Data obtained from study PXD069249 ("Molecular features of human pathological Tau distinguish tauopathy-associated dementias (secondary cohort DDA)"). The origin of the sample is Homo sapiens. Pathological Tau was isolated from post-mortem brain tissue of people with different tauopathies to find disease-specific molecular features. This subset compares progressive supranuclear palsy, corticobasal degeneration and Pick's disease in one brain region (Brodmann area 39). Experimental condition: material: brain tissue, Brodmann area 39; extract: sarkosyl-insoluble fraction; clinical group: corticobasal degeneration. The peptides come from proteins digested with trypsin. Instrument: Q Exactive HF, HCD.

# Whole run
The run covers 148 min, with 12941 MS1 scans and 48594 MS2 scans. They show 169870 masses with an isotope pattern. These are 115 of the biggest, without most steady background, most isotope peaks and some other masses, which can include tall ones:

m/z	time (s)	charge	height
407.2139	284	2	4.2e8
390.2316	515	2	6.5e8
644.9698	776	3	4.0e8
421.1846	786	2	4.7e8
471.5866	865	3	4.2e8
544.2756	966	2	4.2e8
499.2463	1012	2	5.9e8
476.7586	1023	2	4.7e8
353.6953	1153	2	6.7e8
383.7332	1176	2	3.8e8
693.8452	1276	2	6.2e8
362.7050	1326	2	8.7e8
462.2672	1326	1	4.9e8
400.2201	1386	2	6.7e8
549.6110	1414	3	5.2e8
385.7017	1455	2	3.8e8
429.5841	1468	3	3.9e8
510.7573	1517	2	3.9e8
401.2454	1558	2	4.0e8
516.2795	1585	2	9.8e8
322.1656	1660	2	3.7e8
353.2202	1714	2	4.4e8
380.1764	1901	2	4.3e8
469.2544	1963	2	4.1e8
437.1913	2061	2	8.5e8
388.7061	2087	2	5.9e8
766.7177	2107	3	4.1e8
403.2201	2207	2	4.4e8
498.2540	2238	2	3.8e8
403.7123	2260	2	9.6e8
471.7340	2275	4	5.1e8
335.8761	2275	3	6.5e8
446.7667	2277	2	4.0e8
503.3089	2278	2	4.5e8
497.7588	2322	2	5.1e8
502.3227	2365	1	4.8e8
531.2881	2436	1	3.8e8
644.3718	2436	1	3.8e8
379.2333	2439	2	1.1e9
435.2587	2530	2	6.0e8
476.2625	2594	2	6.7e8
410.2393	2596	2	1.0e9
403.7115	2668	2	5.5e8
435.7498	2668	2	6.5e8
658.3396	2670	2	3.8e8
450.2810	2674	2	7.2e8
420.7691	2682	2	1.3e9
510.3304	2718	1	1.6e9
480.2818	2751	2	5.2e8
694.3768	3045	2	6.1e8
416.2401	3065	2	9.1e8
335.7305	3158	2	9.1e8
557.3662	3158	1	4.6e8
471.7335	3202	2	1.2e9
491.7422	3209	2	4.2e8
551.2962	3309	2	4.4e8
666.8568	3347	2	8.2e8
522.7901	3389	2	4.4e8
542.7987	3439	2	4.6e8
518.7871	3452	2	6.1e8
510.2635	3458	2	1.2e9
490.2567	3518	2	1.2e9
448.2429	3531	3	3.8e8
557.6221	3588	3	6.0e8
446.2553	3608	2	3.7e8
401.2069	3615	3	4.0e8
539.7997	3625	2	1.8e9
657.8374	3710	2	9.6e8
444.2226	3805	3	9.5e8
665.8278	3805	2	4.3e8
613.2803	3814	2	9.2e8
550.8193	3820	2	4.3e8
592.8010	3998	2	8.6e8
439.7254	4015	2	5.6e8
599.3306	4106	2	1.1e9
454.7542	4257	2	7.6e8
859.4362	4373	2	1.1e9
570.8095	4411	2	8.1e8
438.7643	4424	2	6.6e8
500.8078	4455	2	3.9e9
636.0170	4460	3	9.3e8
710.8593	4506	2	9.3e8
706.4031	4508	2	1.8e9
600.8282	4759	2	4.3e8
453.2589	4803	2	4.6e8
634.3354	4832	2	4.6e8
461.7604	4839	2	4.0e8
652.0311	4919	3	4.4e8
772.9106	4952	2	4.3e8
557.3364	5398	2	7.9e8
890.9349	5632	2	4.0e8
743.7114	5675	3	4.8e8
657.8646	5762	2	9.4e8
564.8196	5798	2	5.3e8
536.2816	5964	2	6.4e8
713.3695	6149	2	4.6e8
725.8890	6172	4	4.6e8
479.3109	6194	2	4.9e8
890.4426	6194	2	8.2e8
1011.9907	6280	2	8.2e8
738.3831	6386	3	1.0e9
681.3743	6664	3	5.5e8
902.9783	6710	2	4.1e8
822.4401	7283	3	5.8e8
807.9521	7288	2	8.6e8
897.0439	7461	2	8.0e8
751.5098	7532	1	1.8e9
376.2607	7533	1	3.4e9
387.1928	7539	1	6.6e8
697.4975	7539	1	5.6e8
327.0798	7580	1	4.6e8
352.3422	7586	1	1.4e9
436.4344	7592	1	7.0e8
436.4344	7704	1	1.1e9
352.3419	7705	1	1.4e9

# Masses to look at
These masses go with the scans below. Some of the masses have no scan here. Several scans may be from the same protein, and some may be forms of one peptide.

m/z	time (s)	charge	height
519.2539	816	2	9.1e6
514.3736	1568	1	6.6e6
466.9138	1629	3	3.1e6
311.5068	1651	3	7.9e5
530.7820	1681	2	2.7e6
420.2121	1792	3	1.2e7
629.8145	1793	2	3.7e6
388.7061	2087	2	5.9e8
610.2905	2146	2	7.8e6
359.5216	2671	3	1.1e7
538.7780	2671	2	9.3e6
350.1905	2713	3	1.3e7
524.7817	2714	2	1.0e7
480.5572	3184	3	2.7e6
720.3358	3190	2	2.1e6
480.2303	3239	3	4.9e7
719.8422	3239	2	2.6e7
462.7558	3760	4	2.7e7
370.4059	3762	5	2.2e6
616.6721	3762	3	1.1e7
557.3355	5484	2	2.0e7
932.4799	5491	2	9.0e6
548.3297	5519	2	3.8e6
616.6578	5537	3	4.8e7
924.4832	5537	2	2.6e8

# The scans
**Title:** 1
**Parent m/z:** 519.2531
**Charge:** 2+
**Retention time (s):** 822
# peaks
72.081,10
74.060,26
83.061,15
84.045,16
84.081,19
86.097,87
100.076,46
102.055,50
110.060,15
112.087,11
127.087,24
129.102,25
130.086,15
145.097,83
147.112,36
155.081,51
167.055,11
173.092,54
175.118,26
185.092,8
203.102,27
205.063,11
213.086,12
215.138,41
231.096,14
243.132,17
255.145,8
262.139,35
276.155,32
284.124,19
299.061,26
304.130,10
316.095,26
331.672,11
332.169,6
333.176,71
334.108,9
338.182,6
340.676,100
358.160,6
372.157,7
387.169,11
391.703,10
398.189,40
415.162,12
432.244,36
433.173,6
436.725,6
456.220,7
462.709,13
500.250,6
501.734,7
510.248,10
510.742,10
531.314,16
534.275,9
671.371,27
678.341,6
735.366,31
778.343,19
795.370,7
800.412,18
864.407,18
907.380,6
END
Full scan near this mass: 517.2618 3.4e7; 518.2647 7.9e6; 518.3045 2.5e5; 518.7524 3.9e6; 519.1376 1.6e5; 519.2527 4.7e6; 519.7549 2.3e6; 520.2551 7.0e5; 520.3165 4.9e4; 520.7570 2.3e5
Assigned peaks: 175.118 y1, 338.182 y2, 276.155 y4 2+, 340.676 y5 2+, 795.370 y6, 398.189 y6 2+, 462.709 y7 2+, 243.132 b2, 358.160 b3, 534.275 y4-NH3, 331.672 y5-H2O 2+, 778.343 y6-NH3, 907.380 y7-NH3, 215.138 a2, 510.248 parent-H2O 2+, 510.742 parent-NH3 2+, 84.045 imm(E-H2O), 86.097 imm(L/I), 102.055 imm(E), 112.087 imm(R-NH3)
Ranked matches:
  LEDEGRYR (probable, 95%)
From: Hyaluronan and proteoglycan link protein 2 (HAPLN2, Q9GZV7)
Likely also present: ATEGM[Oxidation]VVADK/2 at m/z 518.75, with 147.112 y1, 173.092 b2, 262.139 y2, 333.176 y3, 432.244 y4, 531.314 y5, 735.366 y7, 864.407 y8

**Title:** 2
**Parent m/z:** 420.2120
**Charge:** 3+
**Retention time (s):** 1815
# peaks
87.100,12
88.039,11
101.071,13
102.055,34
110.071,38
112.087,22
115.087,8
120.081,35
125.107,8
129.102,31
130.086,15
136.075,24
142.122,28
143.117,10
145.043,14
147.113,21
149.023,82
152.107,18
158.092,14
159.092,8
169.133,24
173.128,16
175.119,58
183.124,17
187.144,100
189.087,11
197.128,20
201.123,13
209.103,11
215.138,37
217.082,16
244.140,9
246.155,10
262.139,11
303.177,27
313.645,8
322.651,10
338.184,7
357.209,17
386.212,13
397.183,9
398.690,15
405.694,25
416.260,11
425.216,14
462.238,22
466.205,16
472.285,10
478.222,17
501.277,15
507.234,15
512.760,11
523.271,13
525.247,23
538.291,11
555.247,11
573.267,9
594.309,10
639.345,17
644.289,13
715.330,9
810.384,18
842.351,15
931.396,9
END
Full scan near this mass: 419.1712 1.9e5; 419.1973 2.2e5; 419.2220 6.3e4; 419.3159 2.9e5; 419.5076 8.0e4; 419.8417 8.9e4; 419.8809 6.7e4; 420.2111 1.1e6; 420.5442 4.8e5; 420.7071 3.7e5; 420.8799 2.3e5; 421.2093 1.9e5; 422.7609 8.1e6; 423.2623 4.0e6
Assigned peaks: none
Ranked matches: unknown

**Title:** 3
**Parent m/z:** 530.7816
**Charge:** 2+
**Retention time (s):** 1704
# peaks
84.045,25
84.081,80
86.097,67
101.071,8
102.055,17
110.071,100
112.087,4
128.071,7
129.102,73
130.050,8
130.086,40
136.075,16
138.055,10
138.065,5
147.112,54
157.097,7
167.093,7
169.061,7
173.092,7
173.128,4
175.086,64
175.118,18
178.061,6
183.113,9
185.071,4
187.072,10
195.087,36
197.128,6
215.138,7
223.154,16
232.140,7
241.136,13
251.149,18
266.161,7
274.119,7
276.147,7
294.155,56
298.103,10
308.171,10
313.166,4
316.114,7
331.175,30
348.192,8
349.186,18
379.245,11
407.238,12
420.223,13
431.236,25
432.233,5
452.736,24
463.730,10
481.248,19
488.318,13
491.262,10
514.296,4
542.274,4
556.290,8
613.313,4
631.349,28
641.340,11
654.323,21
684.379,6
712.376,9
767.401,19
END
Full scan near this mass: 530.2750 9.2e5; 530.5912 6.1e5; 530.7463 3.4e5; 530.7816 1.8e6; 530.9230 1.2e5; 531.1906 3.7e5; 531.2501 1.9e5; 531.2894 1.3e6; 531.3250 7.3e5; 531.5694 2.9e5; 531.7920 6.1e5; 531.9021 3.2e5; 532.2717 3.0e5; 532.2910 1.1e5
Assigned peaks: 147.112 y1, 349.186 y2, 420.223 y3, 491.262 y4, 654.323 y5, 767.401 y6, 452.736 y7 2+, 481.248 y8 2+, 157.097 b2, 294.155 b3, 407.238 b4, 641.340 b6, 712.376 b7, 130.086 y1-NH3, 331.175 y2-H2O, 276.147 b3-H2O, 129.102 a2, 266.161 a3, 379.245 a4, 684.379 a7, 167.093 internal-GH-CO, 195.087 internal-GH, 223.154 internal-HL-CO, 251.149 internal-HL, 274.119 internal-AW[Oxidation], 308.171 internal-GHL, 348.192 internal-LYA, 84.081 imm(K-NH3), 86.097 imm(L/I), 110.071 imm(H), 136.075 imm(Y)
Ranked matches:
  VGHLYAAW[Oxidation]K (probable, 90%)
From: Hyaluronan and proteoglycan link protein 2 (HAPLN2, Q9GZV7)

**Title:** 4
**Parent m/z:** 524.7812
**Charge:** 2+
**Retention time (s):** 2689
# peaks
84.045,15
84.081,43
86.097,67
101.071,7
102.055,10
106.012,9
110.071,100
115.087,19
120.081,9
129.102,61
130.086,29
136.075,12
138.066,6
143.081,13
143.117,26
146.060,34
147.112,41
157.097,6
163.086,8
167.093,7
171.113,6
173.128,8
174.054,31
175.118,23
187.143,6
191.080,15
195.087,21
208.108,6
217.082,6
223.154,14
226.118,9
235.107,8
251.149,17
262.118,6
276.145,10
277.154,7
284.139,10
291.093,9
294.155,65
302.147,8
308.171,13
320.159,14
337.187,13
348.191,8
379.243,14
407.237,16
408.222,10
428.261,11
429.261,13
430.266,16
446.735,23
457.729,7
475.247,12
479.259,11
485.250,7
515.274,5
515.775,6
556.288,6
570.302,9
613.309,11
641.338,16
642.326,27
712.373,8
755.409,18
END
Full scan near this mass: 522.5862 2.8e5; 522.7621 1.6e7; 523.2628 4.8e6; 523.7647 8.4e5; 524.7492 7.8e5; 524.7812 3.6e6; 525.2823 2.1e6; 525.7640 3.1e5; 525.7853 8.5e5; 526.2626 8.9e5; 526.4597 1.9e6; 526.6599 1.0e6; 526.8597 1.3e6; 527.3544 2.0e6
Relative to scan 3, this peptide measures about 12.00 Da lighter. Shared peaks include that scan's b2, b3, b4, b6, b7 and y1. Shifted by that mass: that scan's y2 to 337.187, y3 to 408.222, y4 to 479.259, y5 to 642.326, y6 to 755.409.
Assigned peaks: 147.112 y1, 337.187 y2, 408.222 y3, 479.259 y4, 642.326 y5, 755.409 y6, 446.735 y7 2+, 475.247 y8 2+, 157.097 b2, 294.155 b3, 407.237 b4, 570.302 b5, 641.338 b6, 712.373 b7, 130.086 y1-NH3, 320.159 y2-NH3, 276.145 b3-H2O, 129.102 a2, 379.243 a4, 515.775 parent-H2O 2+, 115.087 internal-AA-CO, 143.081 internal-AA, 167.093 internal-GH-CO, 195.087 internal-GH, 223.154 internal-HL-CO, 235.107 internal-YA, 251.149 internal-HL, 262.118 internal-AW[Trp->Kynurenin], 277.154 internal-LY, 308.171 internal-GHL, 348.191 internal-LYA, 485.250 internal-HLYA, 84.081 imm(K-NH3), 86.097 imm(L/I), 110.071 imm(H), 136.075 imm(Y)
Ranked matches:
  VGHLYAAW[Trp->Kynurenin]K (probable, 90%)
From: Hyaluronan and proteoglycan link protein 2 (HAPLN2, Q9GZV7)

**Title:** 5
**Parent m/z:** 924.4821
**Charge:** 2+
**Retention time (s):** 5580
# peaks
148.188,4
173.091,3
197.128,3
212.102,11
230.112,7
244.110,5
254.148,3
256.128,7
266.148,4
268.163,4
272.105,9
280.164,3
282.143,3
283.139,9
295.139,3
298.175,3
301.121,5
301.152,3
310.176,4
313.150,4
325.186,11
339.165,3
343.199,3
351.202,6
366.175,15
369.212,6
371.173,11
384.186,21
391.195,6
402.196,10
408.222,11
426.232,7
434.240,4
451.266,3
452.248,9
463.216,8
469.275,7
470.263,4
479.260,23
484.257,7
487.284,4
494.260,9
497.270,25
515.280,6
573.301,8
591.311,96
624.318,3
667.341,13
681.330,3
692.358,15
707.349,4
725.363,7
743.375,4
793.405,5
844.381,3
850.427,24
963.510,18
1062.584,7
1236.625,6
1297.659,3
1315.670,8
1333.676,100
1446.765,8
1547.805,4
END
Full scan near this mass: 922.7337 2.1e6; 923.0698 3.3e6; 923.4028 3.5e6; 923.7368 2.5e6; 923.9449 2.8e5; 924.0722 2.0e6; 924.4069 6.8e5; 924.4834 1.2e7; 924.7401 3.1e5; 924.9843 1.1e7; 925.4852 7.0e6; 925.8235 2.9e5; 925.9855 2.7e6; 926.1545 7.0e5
Assigned peaks: 310.176 y2, 494.260 y4, 591.311 y5, 692.358 y6, 793.405 y7, 850.427 y8, 963.510 y9, 1062.584 y10, 1236.625 y11, 1333.676 y12, 667.341 y12 2+, 1446.765 y13, 1547.805 y14, 230.112 b3, 301.152 b4, 402.196 b5, 515.280 b6, 573.301 y5-H2O, 1315.670 y12-H2O, 212.102 b3-H2O, 283.139 b4-H2O, 384.186 b5-H2O, 497.270 b6-H2O, 487.284 a6, 173.091 internal-AT, 244.110 internal-PC[Propionamide]-CO, 272.105 internal-PC[Propionamide], 282.143 internal-PPS, 371.173 internal-PC[Propionamide]V, 484.257 internal-LPC[Propionamide]V
Ranked matches:
  GATATLPC[Propionamide]VLGTTPPSYK (confident, 99%)
From: Hyaluronan and proteoglycan link protein 2 (HAPLN2, Q9GZV7)

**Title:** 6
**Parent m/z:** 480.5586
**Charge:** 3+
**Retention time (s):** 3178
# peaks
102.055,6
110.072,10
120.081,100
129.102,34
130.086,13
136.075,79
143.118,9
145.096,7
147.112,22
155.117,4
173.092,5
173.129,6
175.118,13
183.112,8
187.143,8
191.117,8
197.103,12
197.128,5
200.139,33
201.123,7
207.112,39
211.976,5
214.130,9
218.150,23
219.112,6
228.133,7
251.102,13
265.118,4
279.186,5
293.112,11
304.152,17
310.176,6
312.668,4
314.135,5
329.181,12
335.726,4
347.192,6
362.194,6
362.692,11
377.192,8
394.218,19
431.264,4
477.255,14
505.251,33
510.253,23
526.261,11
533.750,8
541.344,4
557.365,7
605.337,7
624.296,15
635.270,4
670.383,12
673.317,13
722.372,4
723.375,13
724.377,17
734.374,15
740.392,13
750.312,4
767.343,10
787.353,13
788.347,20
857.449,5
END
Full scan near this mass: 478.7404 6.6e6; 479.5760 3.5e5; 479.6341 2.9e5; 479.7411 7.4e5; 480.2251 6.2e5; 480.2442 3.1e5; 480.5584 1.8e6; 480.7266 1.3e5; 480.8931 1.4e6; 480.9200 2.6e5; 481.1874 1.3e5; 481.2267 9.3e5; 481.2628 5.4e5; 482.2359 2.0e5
Assigned peaks: 147.112 y1, 218.150 y2, 347.192 y3, 510.253 y4, 673.317 y5, 788.347 y6, 214.130 b2, 377.192 b3, 505.251 b4, 767.343 b6, 129.102 y1-H2O, 130.086 y1-NH3, 200.139 y2-H2O, 201.123 y2-NH3, 329.181 y3-H2O, 197.103 b2-NH3, 750.312 b6-NH3, 477.255 a4, 265.118 internal-YE-CO, 293.112 internal-YE, 102.055 imm(E), 120.081 imm(F), 136.075 imm(Y)
Ranked matches:
  GRYQFN[Deamidated]YYEAK (confident, 98%)
From: Hyaluronan and proteoglycan link protein 2 (HAPLN2, Q9GZV7)

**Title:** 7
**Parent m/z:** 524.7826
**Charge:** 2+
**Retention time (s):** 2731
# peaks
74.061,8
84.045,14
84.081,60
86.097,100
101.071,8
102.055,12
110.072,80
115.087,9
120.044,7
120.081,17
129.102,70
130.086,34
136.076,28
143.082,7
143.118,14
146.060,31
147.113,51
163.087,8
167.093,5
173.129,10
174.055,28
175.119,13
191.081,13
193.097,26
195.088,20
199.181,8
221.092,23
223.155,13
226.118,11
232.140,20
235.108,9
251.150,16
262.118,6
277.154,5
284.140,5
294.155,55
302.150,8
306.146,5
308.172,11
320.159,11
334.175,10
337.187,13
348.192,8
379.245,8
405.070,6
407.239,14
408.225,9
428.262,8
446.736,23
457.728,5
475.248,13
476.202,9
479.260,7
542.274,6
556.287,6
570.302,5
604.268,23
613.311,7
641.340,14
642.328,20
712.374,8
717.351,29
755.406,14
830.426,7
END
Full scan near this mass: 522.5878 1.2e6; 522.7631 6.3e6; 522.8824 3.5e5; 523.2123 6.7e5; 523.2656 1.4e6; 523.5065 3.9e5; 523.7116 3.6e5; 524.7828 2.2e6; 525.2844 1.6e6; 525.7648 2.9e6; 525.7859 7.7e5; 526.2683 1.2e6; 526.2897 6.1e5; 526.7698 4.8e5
Same precursor as scan 4. Recurring here: that scan's y1, y2, y3, y4, y5, y6, y7 2+ and y8 2+.
Assigned peaks: 147.113 y1, 337.187 y2, 408.225 y3, 479.260 y4, 642.328 y5, 755.406 y6, 446.736 y7 2+, 475.248 y8 2+, 294.155 b3, 407.239 b4, 570.302 b5, 641.340 b6, 712.374 b7, 130.086 y1-NH3, 320.159 y2-NH3, 129.102 a2, 379.245 a4, 115.087 internal-AA-CO, 143.082 internal-AA, 167.093 internal-GH-CO, 195.088 internal-GH, 223.155 internal-HL-CO, 235.108 internal-YA, 251.150 internal-HL, 262.118 internal-AW[Trp->Kynurenin], 277.154 internal-LY, 306.146 internal-YAA, 308.172 internal-GHL, 348.192 internal-LYA, 84.081 imm(K-NH3), 86.097 imm(L/I), 110.072 imm(H), 136.076 imm(Y)
Ranked matches:
  VGHLYAAW[Trp->Kynurenin]K (probable, 90%)
From: Hyaluronan and proteoglycan link protein 2 (HAPLN2, Q9GZV7)

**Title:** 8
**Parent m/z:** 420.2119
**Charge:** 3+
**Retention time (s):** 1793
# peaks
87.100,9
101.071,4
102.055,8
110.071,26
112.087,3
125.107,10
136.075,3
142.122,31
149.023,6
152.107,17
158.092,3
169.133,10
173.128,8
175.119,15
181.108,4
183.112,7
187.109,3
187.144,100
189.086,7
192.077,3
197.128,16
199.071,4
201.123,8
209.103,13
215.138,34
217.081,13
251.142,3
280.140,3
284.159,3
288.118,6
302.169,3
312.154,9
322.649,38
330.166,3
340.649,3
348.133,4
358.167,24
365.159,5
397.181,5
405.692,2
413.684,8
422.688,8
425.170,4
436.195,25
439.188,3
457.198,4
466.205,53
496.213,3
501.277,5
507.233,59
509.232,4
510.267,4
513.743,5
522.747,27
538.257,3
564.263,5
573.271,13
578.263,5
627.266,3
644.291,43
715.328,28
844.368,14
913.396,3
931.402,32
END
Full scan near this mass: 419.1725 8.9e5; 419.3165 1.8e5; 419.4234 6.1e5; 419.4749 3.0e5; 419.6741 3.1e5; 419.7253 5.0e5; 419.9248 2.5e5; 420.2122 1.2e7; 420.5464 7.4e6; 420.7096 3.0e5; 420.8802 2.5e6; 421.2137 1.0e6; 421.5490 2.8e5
Assigned peaks: none
Ranked matches: none found

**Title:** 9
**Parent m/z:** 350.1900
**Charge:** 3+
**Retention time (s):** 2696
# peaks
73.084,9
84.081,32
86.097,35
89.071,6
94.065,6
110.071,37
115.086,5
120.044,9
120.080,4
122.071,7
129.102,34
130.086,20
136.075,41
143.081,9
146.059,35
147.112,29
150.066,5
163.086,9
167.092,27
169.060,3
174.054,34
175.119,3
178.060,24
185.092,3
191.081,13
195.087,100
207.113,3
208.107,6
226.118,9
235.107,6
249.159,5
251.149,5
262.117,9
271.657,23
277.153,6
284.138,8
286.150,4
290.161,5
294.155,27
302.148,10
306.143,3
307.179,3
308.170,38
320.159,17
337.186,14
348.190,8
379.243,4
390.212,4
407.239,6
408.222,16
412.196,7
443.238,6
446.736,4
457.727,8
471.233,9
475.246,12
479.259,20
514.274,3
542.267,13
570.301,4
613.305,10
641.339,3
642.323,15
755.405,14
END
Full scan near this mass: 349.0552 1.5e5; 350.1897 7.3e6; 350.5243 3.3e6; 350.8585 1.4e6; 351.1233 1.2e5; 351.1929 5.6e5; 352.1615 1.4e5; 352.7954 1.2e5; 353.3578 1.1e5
Same neutral mass as scan 4, at another charge and at about the same time. Recurring here: that scan's y1, y2, y3, y4, y5, y6, y7 2+ and y8 2+.
Assigned peaks: 147.112 y1, 337.186 y2, 408.222 y3, 479.259 y4, 642.323 y5, 755.405 y6, 446.736 y7 2+, 475.246 y8 2+, 294.155 b3, 407.239 b4, 570.301 b5, 641.339 b6, 130.086 y1-NH3, 320.159 y2-NH3, 390.212 y3-H2O, 129.102 a2, 379.243 a4, 306.143 internal-YAA, 308.170 internal-GHL, 348.190 internal-LYA, 471.233 internal-GHLY, 84.081 imm(K-NH3), 86.097 imm(L/I), 110.071 imm(H), 136.075 imm(Y)
Ranked matches:
  VGHLYAAW[Trp->Kynurenin]K (probable, 90%)
From: Hyaluronan and proteoglycan link protein 2 (HAPLN2, Q9GZV7)

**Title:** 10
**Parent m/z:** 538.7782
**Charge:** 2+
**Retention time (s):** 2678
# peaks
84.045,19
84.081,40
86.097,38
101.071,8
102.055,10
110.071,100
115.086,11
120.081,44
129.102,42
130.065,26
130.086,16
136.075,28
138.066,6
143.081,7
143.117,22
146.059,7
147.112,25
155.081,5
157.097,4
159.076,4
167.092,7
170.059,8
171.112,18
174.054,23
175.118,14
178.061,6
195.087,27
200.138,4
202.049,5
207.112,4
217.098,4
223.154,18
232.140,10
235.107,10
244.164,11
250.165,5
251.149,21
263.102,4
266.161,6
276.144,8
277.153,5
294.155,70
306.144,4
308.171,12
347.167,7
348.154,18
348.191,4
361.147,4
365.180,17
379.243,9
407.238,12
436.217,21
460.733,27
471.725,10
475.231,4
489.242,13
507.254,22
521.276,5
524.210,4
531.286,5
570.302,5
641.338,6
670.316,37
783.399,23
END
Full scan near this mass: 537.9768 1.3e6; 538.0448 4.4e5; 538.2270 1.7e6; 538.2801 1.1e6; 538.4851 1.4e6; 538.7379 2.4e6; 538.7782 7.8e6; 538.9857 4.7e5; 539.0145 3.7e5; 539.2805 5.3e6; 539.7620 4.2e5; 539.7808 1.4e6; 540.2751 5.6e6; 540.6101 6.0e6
Compared with scan 3, this peptide measures about 15.99 Da heavier. Shared peaks include scan 3's b2, b3, b4, b6 and y1. Shifted by that mass: that scan's y2 to 365.180, y3 to 436.217, y4 to 507.254, y5 to 670.316, y6 to 783.399.
Assigned peaks: 147.112 y1, 365.180 y2, 436.217 y3, 507.254 y4, 670.316 y5, 783.399 y6, 460.733 y7 2+, 489.242 y8 2+, 157.097 b2, 294.155 b3, 407.238 b4, 570.302 b5, 641.338 b6, 130.086 y1-NH3, 348.154 y2-NH3, 276.144 b3-H2O, 129.102 a2, 266.161 a3, 379.243 a4, 115.086 internal-AA-CO, 143.081 internal-AA, 167.092 internal-GH-CO, 195.087 internal-GH, 207.112 internal-YA-CO, 223.154 internal-HL-CO, 235.107 internal-YA, 251.149 internal-HL, 277.153 internal-LY, 306.144 internal-YAA, 308.171 internal-GHL, 348.191 internal-LYA, 361.147 internal-AAW[Dioxidation], 524.210 internal-YAAW[Dioxidation], 84.081 imm(K-NH3), 86.097 imm(L/I), 110.071 imm(H), 136.075 imm(Y)
Ranked matches:
  VGHLYAAW[Dioxidation]K (probable, 90%)
From: Hyaluronan and proteoglycan link protein 2 (HAPLN2, Q9GZV7)

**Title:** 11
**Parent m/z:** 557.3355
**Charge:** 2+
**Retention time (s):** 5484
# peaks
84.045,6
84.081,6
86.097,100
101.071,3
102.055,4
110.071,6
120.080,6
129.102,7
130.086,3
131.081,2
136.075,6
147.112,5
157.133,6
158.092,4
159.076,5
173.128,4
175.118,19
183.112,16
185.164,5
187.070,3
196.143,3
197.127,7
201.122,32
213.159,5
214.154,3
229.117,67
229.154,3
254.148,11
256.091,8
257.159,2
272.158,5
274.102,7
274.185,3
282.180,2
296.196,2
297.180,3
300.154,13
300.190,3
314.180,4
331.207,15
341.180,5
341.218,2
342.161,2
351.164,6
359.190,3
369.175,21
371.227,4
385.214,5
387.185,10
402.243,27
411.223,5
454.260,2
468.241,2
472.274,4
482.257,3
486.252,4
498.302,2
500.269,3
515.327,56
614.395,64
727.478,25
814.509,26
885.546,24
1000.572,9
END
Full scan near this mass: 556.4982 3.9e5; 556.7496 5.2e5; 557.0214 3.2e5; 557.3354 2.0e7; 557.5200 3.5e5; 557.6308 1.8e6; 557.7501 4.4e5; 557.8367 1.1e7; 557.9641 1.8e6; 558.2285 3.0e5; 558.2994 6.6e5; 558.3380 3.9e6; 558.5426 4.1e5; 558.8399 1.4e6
Assigned peaks: 175.118 y1, 274.185 y2, 331.207 y3, 402.243 y4, 515.327 y5, 614.395 y6, 727.478 y7, 814.509 y8, 885.546 y9, 1000.572 y10, 229.117 b2, 300.154 b3, 387.185 b4, 500.269 b5, 158.092 y1-NH3, 257.159 y2-NH3, 314.180 y3-NH3, 385.214 y4-NH3, 498.302 y5-NH3, 369.175 b4-H2O, 482.257 b5-H2O, 201.122 a2, 272.158 a3, 359.190 a4, 472.274 a5, 131.081 internal-AS-CO, 159.076 internal-AS, 185.164 internal-LV-CO, 187.070 internal-DA, 213.159 internal-LV, 256.091 internal-DAS-H2O, 274.102 internal-DAS, 282.180 internal-SLV-H2O, 300.190 internal-SLV, 341.218 internal-VIAG, 371.227 internal-ASLV, 86.097 imm(L/I)
Ranked matches:
  LDASLVIAGVR (confident, 99%)
From: Hyaluronan and proteoglycan link protein 2 (HAPLN2, Q9GZV7)

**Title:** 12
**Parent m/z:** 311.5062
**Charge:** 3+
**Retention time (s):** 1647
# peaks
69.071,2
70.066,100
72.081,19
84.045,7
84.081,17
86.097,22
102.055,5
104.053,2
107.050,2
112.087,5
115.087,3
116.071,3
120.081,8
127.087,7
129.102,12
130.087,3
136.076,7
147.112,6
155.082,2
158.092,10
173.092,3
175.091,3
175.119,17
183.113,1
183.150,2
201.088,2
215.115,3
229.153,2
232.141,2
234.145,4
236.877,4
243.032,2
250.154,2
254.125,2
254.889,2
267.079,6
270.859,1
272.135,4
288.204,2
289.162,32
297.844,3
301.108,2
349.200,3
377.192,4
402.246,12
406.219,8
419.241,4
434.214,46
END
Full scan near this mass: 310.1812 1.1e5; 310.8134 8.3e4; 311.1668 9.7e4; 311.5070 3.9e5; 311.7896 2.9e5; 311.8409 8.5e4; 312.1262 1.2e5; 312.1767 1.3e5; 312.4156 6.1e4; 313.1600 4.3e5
Assigned peaks: 175.119 y1, 232.141 y2, 289.162 y3, 402.246 y4, 250.154 y5 2+, 377.192 b3, 434.214 b4, 158.092 y1-NH3, 215.115 y2-NH3, 272.135 y3-NH3, 349.200 a3, 406.219 a4, 127.087 internal-GP-CO, 155.082 internal-GP, 70.066 imm(P), 86.097 imm(L/I), 112.087 imm(R-NH3), 136.076 imm(Y)
Ranked matches:
  RGYGPLGGR (confident, 99%)
From: Hyaluronan and proteoglycan link protein 2 (HAPLN2, Q9GZV7)

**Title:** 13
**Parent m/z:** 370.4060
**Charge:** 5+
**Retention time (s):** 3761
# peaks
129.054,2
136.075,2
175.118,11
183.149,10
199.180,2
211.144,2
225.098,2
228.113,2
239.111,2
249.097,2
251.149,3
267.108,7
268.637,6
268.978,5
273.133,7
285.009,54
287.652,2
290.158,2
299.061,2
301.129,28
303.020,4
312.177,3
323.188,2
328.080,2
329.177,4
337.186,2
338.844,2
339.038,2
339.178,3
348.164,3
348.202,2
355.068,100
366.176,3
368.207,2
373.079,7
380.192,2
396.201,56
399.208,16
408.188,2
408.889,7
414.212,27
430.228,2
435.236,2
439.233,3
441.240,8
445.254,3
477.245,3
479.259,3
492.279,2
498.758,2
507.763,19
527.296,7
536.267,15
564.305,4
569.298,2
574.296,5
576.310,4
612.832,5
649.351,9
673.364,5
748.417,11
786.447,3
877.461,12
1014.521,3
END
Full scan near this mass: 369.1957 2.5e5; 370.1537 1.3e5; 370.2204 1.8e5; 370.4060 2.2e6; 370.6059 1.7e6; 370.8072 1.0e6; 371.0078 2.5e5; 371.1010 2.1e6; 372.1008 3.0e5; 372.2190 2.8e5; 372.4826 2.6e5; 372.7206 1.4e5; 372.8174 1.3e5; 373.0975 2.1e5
Assigned peaks: 175.118 y1, 312.177 y2, 399.208 y3, 536.267 y4, 268.637 y4 2+, 649.351 y5, 748.417 y6, 877.461 y7, 439.233 y7 2+, 1014.521 y8, 507.763 y8 2+, 338.844 y8 3+, 564.305 y9 2+, 612.832 y10 2+, 408.889 y10 3+, 441.240 y11 3+, 301.129 b2, 414.212 b3, 527.296 b4, 430.228 y7-H2O 2+, 498.758 y8-H2O 2+, 396.201 b3-H2O, 273.133 a2, 183.149 internal-LP-CO, 211.144 internal-LP, 225.098 internal-HS, 239.111 internal-HE-CO, 249.097 internal-HE-H2O, 251.149 internal-IH, 267.108 internal-HE, 348.164 internal-HEV-H2O, 348.202 internal-PIH, 366.176 internal-HEV, 380.192 internal-IHE, 445.254 internal-PPIH, 477.245 internal-PIHE, 479.259 internal-IHEV, 574.296 internal-PPIHE, 576.310 internal-PIHEV, 673.364 internal-PPIHEV, 136.075 imm(Y), 339.178 y8 3+ M+1
Ranked matches:
  HYLLPPIHEVIHSHR (confident, 99%)
From: Hyaluronan and proteoglycan link protein 2 (HAPLN2, Q9GZV7)

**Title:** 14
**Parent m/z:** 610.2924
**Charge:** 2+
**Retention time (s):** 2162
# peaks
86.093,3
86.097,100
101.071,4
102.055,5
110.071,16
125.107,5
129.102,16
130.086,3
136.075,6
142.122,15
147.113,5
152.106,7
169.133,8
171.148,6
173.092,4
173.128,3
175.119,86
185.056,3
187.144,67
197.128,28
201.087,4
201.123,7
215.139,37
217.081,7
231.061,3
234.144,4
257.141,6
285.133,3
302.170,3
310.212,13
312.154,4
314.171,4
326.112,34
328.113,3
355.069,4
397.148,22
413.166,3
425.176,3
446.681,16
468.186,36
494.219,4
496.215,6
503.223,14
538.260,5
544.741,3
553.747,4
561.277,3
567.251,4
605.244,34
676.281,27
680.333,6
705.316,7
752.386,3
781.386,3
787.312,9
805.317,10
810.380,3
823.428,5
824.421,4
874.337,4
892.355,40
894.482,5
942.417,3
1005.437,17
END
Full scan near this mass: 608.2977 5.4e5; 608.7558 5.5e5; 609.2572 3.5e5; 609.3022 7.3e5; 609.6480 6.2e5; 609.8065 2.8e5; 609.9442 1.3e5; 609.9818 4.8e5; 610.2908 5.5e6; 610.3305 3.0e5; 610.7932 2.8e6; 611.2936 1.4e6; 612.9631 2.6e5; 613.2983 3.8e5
Assigned peaks: 175.119 y1, 326.112 y2, 397.148 y3, 468.186 y4, 605.244 y5, 676.281 y6, 805.317 y7, 892.355 y8, 446.681 y8 2+, 1005.437 y9, 503.223 y9 2+, 553.747 y10 2+, 215.139 b2, 752.386 b7, 823.428 b8, 787.312 y7-H2O, 874.337 y8-H2O, 494.219 y9-H2O 2+, 544.741 y10-H2O 2+, 197.128 b2-H2O, 310.212 b3-H2O, 187.144 a2, 173.092 internal-EA-CO, 173.128 internal-LS-CO, 201.087 internal-EA, 201.123 internal-LS, 217.081 internal-SE, 302.170 internal-TLS, 425.176 internal-SEAH, 86.097 imm(L/I), 102.055 imm(E), 110.071 imm(H)
Ranked matches:
  LTLSEAHAAC[Trioxidation]R (probable, 90%)
From: Hyaluronan and proteoglycan link protein 2 (HAPLN2, Q9GZV7)

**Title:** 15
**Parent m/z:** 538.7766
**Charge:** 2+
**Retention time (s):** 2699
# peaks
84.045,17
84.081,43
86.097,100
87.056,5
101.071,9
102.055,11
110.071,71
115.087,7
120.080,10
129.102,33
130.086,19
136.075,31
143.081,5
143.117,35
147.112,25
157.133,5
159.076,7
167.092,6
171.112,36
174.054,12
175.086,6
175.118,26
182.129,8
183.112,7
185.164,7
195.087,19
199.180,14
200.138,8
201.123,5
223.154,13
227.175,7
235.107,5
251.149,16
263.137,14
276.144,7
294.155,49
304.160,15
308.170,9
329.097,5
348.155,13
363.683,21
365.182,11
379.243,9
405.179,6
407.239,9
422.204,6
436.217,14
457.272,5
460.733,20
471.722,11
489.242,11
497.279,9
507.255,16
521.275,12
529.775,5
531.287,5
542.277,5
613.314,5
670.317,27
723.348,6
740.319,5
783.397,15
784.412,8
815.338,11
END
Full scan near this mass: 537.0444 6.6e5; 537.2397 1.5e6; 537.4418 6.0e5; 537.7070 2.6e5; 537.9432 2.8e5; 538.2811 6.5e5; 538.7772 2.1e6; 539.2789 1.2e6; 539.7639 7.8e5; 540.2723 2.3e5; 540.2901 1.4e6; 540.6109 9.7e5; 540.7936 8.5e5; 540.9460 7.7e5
Same precursor as scan 10 and at about the same time. Shared peaks include scan 10's y1, y2, y3, y4, y5, y6, y7 2+ and y8 2+.
Assigned peaks: 147.112 y1, 365.182 y2, 436.217 y3, 507.255 y4, 670.317 y5, 783.397 y6, 460.733 y7 2+, 489.242 y8 2+, 294.155 b3, 407.239 b4, 130.086 y1-NH3, 348.155 y2-NH3, 276.144 b3-H2O, 129.102 a2, 379.243 a4, 529.775 parent-H2O 2+, 115.087 internal-AA-CO, 143.081 internal-AA, 167.092 internal-GH-CO, 195.087 internal-GH, 223.154 internal-HL-CO, 235.107 internal-YA, 251.149 internal-HL, 308.170 internal-GHL, 84.081 imm(K-NH3), 86.097 imm(L/I), 110.071 imm(H), 136.075 imm(Y)
Ranked matches:
  VGHLYAAW[Dioxidation]K (probable, 90%)
From: Hyaluronan and proteoglycan link protein 2 (HAPLN2, Q9GZV7)

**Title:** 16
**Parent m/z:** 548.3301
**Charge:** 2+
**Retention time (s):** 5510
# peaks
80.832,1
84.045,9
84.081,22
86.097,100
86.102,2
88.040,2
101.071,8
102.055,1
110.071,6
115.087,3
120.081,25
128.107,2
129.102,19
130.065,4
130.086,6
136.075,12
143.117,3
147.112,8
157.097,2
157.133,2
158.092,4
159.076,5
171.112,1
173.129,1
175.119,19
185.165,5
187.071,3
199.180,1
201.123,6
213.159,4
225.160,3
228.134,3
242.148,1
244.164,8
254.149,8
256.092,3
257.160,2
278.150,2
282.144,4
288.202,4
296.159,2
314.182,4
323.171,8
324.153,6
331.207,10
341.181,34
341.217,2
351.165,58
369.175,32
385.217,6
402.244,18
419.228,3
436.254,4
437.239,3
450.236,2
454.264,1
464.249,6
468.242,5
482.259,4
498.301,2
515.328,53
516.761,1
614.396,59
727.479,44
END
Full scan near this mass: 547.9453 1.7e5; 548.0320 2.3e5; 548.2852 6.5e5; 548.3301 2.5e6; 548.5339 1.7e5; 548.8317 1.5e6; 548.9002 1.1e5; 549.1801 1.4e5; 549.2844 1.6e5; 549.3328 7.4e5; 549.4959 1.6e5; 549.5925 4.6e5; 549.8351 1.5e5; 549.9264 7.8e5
Against scan 11, this peptide measures about 18.01 Da lighter. The peaks in common include that scan's y1, y3, y4, y5, y6 and y7. Moved by the same mass: that scan's b3 to 282.144, b4 to 369.175, b5 to 482.259.
Assigned peaks: 175.119 y1, 331.207 y3, 402.244 y4, 515.328 y5, 614.396 y6, 727.479 y7, 282.144 b3, 369.175 b4, 482.259 b5, 158.092 y1-NH3, 257.160 y2-NH3, 314.182 y3-NH3, 385.217 y4-NH3, 498.301 y5-NH3, 351.165 b4-H2O, 464.249 b5-H2O, 254.149 a3, 341.181 a4, 454.264 a5, 129.102 internal-GV-CO, 157.097 internal-GV, 159.076 internal-AS, 173.129 internal-SL-CO, 185.165 internal-LV-CO, 201.123 internal-SL, 213.159 internal-LV, 228.134 internal-AGV, 242.148 internal-IAG, 256.092 internal-D[Dehydrated]AS, 341.217 internal-VIAG, 86.097 imm(L/I)
Ranked matches:
  LD[Dehydrated]ASLVIAGVR (likely, 70%)
  LDAS[Dehydrated]LVIAGVR (unlikely, 15%)
  none of these (unlikely, 15%)
The fragments leave the site open.
From: Hyaluronan and proteoglycan link protein 2 (HAPLN2, Q9GZV7)

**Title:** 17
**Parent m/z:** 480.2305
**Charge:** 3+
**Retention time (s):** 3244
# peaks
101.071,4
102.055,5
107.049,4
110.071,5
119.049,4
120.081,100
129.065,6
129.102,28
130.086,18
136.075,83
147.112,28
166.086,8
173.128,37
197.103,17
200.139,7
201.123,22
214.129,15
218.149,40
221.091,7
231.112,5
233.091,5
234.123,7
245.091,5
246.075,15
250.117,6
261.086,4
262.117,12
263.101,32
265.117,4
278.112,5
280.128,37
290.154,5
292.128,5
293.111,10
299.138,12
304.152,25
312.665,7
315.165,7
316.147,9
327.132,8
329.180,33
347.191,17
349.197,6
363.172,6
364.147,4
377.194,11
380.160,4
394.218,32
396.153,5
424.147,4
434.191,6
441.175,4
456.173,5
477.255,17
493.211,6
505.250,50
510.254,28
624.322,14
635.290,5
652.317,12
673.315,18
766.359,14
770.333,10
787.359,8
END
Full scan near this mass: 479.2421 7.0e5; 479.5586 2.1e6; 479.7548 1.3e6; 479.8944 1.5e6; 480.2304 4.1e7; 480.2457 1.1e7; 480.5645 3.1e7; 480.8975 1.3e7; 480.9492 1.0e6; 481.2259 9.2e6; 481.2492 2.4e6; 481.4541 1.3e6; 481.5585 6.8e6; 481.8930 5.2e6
Compared with scan 6, this peptide measures about 0.98 Da lighter. Recurring here: that scan's b2, b3, b4, y1, y2, y3, y4 and y5. Shifted by that mass: that scan's b6 to 766.359, y6 to 787.359.
Assigned peaks: 147.112 y1, 218.149 y2, 347.191 y3, 510.254 y4, 673.315 y5, 787.359 y6, 214.129 b2, 377.194 b3, 505.250 b4, 652.317 b5, 766.359 b6, 129.102 y1-H2O, 130.086 y1-NH3, 200.139 y2-H2O, 201.123 y2-NH3, 329.180 y3-H2O, 770.333 y6-NH3, 197.103 b2-NH3, 635.290 b5-NH3, 349.197 a3, 477.255 a4, 624.322 a5, 234.123 internal-FN-CO, 250.117 internal-NY-CO, 262.117 internal-FN, 265.117 internal-YE-CO, 278.112 internal-NY, 292.128 internal-YQ, 293.111 internal-YE, 299.138 internal-YY-CO, 327.132 internal-YY, 364.147 internal-YEA, 441.175 internal-NYY, 456.173 internal-YYE, 101.071 imm(Q), 102.055 imm(E), 120.081 imm(F), 136.075 imm(Y)
Ranked matches:
  GRYQFNYYEAK (confident, 99%)
From: Hyaluronan and proteoglycan link protein 2 (HAPLN2, Q9GZV7)

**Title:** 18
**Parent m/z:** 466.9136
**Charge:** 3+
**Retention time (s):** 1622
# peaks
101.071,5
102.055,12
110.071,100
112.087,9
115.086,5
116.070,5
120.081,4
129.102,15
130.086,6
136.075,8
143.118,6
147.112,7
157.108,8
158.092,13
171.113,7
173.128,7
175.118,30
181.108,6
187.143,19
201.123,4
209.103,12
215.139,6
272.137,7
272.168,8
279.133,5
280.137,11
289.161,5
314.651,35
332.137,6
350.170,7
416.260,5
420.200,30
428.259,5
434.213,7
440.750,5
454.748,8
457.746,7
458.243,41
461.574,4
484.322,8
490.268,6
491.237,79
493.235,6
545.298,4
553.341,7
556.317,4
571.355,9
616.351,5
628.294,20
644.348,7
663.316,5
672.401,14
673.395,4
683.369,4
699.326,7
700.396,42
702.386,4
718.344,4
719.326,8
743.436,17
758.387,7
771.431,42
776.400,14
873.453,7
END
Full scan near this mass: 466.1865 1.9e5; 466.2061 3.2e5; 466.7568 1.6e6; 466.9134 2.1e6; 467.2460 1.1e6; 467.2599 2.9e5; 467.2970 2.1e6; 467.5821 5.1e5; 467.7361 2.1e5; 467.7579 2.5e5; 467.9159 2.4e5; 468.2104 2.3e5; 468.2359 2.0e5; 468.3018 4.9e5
Assigned peaks: 175.118 y1, 420.200 y3, 491.237 y4, 628.294 y5, 314.651 y5 2+, 699.326 y6, 350.170 y6 2+, 484.322 b4, 571.355 b5, 700.396 b6, 771.431 b7, 454.748 b8 2+, 490.268 b9 2+, 157.108 y1-H2O, 158.092 y1-NH3, 332.137 y2-NH3, 553.341 b5-H2O, 683.369 b6-NH3, 672.401 a6, 743.436 a7, 173.128 internal-LS-CO, 181.108 internal-AH-CO, 187.143 internal-LT-CO, 201.123 internal-LS, 209.103 internal-AH, 215.139 internal-LT, 280.137 internal-AHA, 102.055 imm(E), 110.071 imm(H), 112.087 imm(R-NH3)
Ranked matches:
  RLTLSEAHAAC[Propionamide]R (confident, 99%)
From: Hyaluronan and proteoglycan link protein 2 (HAPLN2, Q9GZV7)

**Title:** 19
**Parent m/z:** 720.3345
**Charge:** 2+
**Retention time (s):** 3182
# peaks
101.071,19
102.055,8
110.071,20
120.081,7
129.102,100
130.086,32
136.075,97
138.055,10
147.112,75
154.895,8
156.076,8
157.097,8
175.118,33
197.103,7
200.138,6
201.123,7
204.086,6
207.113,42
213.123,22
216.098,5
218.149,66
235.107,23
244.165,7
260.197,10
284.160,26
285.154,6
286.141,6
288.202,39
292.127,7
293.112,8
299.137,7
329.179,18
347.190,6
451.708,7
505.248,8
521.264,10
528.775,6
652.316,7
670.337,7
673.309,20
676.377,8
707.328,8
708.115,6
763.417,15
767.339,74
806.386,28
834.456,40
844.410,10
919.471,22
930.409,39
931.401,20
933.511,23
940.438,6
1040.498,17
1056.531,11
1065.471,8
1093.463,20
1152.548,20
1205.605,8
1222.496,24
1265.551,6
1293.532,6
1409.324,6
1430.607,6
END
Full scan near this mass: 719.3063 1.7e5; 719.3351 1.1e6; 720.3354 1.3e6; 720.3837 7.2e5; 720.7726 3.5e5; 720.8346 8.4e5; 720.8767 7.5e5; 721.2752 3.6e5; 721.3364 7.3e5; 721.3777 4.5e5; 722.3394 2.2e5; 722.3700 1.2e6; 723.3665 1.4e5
Same neutral mass as scan 6, in a different charge state and at about the same time. Recurring here: scan 6's b4, b6, y1, y2, y3 and y5.
Assigned peaks: 147.112 y1, 218.149 y2, 347.190 y3, 673.309 y5, 505.248 b4, 652.316 b5, 767.339 b6, 930.409 b7, 1093.463 b8, 1222.496 b9, 1293.532 b10, 129.102 y1-H2O, 130.086 y1-NH3, 200.138 y2-H2O, 201.123 y2-NH3, 329.179 y3-H2O, 197.103 b2-NH3, 1065.471 a8, 1265.551 a10, 292.127 internal-YQ, 293.112 internal-YE, 101.071 imm(Q), 102.055 imm(E), 120.081 imm(F), 136.075 imm(Y)
Ranked matches:
  GRYQFN[Deamidated]YYEAK (confident, 99%)
From: Hyaluronan and proteoglycan link protein 2 (HAPLN2, Q9GZV7)

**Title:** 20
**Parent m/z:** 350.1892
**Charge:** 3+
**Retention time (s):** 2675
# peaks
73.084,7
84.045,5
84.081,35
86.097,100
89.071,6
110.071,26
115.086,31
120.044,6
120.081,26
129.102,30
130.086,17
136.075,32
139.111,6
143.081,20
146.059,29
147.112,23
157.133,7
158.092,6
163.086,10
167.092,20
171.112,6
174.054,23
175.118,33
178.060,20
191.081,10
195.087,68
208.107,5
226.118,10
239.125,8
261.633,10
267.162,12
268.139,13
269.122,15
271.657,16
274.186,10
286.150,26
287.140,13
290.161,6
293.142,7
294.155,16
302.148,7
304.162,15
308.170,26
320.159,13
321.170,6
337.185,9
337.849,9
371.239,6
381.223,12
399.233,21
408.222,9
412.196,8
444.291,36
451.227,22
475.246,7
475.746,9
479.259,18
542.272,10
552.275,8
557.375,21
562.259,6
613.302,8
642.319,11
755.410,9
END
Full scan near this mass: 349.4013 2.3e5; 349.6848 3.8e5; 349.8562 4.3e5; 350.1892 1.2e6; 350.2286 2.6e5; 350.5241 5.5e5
The same neutral mass as scan 4, at another charge and at about the same time. Shared peaks include that scan's b3, y1, y2, y3, y4, y5, y6 and y8 2+.
Assigned peaks: 147.112 y1, 337.185 y2, 408.222 y3, 479.259 y4, 642.319 y5, 755.410 y6, 475.246 y8 2+, 294.155 b3, 321.170 b6 2+, 130.086 y1-NH3, 320.159 y2-NH3, 129.102 a2, 308.170 internal-GHL, 84.081 imm(K-NH3), 86.097 imm(L/I), 110.071 imm(H), 136.075 imm(Y)
Ranked matches:
  VGHLYAAW[Trp->Kynurenin]K (probable, 90%)
From: Hyaluronan and proteoglycan link protein 2 (HAPLN2, Q9GZV7)

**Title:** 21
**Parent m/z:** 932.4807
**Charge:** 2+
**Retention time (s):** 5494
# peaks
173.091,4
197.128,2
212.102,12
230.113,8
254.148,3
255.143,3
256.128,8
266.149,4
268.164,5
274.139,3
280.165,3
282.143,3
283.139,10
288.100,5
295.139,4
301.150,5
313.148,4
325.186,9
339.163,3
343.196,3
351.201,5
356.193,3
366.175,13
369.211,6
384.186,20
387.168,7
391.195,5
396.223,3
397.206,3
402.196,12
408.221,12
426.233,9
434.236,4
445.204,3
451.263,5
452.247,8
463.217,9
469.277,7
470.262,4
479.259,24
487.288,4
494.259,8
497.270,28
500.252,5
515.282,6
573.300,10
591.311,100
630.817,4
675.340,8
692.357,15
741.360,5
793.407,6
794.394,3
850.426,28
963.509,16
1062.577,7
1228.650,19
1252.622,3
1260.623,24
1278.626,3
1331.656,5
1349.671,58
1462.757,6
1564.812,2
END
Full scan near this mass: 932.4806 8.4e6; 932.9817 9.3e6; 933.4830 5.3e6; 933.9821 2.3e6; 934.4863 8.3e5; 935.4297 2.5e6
Relative to scan 5, this peptide measures about 16.00 Da heavier. Recurring here: that scan's b6, y4, y5, y6, y7, y8, y9 and y10. Moved by the same mass, divided by the ion's charge: that scan's y12 to 1349.671, y12 2+ to 675.340, y13 to 1462.757.
Assigned peaks: 397.206 y3, 494.259 y4, 591.311 y5, 692.357 y6, 793.407 y7, 850.426 y8, 963.509 y9, 1062.577 y10, 1349.671 y12, 675.340 y12 2+, 1462.757 y13, 230.113 b3, 301.150 b4, 402.196 b5, 515.282 b6, 573.300 y5-H2O, 1331.656 y12-H2O, 212.102 b3-H2O, 283.139 b4-H2O, 384.186 b5-H2O, 497.270 b6-H2O, 487.288 a6, 173.091 internal-AT, 256.128 internal-TAT-H2O, 274.139 internal-TAT, 282.143 internal-PPS, 288.100 internal-P[Oxidation]C[Propionamide], 387.168 internal-P[Oxidation]C[Propionamide]V, 445.204 internal-PPSY, 500.252 internal-LP[Oxidation]C[Propionamide]V
Ranked matches:
  GATATLP[Oxidation]C[Propionamide]VLGTTPPSYK (likely, 75%)
  none of these (unlikely, 25%)
From: Hyaluronan and proteoglycan link protein 2 (HAPLN2, Q9GZV7), if the peptide is right

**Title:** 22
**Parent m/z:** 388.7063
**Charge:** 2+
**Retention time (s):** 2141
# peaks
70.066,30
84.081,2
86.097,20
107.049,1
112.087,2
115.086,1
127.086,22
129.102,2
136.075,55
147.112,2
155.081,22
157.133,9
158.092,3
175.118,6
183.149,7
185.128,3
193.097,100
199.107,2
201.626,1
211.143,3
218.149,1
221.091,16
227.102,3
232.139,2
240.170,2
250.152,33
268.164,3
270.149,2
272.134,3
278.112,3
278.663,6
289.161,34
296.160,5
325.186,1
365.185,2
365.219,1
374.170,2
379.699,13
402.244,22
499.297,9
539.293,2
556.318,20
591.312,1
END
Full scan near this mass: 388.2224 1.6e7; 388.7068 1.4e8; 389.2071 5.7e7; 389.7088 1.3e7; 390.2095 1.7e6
Compared with scan 12, this peptide measures about 156.10 Da lighter. Shared peaks include scan 12's y1, y2, y3, y4 and y5 2+. Moved by the same mass: scan 12's b3 to 221.091 (b2 here), b4 to 278.112 (b3 here).
Assigned peaks: 175.118 y1, 232.139 y2, 289.161 y3, 402.244 y4, 201.626 y4 2+, 499.297 y5, 250.152 y5 2+, 556.318 y6, 278.663 y6 2+, 221.091 b2, 278.112 b3, 158.092 y1-NH3, 272.134 y3-NH3, 539.293 y6-NH3, 270.149 y6-NH3 2+, 193.097 a2, 379.699 parent-H2O 2+, 127.086 internal-GP-CO, 155.081 internal-GP, 183.149 internal-PL-CO, 211.143 internal-PL, 268.164 internal-GPL, 325.186 internal-GPLG, 70.066 imm(P), 86.097 imm(L/I), 112.087 imm(R-NH3), 136.075 imm(Y)
Ranked matches:
  GYGPLGGR (confident, 99%)
From: Hyaluronan and proteoglycan link protein 2 (HAPLN2, Q9GZV7)

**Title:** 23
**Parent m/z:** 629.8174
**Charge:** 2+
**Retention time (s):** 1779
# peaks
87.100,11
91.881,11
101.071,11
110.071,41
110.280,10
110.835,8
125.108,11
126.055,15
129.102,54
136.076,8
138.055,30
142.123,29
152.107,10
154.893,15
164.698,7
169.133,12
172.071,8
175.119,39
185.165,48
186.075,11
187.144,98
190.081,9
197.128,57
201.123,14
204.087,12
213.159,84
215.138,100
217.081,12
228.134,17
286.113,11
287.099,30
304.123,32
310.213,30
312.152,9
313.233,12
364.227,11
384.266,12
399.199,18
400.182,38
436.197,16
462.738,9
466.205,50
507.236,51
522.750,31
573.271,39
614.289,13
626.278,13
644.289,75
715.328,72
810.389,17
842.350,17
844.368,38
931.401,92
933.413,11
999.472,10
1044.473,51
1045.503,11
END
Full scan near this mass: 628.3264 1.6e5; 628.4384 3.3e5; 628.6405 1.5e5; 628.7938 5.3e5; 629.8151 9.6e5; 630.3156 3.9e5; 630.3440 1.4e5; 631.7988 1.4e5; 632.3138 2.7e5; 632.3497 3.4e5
Assigned peaks: none
Ranked matches: not identified

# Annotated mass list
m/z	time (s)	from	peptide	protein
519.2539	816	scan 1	LEDEGRYR	HAPLN2
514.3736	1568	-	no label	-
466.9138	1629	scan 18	RLTLSEAHAAC[Propionamide]R	HAPLN2
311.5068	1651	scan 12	RGYGPLGGR	HAPLN2
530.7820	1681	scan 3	VGHLYAAW[Oxidation]K	HAPLN2
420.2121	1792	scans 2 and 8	no label	-
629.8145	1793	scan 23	no label	-
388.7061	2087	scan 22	GYGPLGGR	HAPLN2
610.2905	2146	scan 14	LTLSEAHAAC[Trioxidation]R	HAPLN2
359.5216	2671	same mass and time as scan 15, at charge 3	VGHLYAAW[Dioxidation]K	HAPLN2
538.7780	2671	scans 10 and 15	VGHLYAAW[Dioxidation]K	HAPLN2
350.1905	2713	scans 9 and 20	VGHLYAAW[Trp->Kynurenin]K	HAPLN2
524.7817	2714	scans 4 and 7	VGHLYAAW[Trp->Kynurenin]K	HAPLN2
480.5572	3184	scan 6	GRYQFN[Deamidated]YYEAK	HAPLN2
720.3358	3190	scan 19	GRYQFN[Deamidated]YYEAK	HAPLN2
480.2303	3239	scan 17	GRYQFNYYEAK	HAPLN2
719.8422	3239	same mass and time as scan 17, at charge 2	GRYQFNYYEAK	HAPLN2
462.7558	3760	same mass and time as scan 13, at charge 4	HYLLPPIHEVIHSHR	HAPLN2
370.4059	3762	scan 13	HYLLPPIHEVIHSHR	HAPLN2
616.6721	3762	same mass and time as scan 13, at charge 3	HYLLPPIHEVIHSHR	HAPLN2
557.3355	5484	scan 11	LDASLVIAGVR	HAPLN2
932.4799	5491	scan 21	GATATLP[Oxidation]C[Propionamide]VLGTTPPSYK (uncertain)	HAPLN2, if the peptide is right
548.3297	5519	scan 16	LD[Dehydrated]ASLVIAGVR (site uncertain)	HAPLN2
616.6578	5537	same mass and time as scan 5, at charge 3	GATATLPC[Propionamide]VLGTTPPSYK	HAPLN2
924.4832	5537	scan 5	GATATLPC[Propionamide]VLGTTPPSYK	HAPLN2

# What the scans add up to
- Scans 1, 3, 4, 5, 6, 7, 9, 10, 11, 12, 13, 14, 15, 16, 17, 18, 19, 20 and 22: 10 peptides of Hyaluronan and proteoglycan link protein 2 (HAPLN2, Q9GZV7). These scans cover residues 35-67, 92-100, 109-127, 157-167, 255-266 and 275-283 of its 340 residues. Scan 21 may belong here too.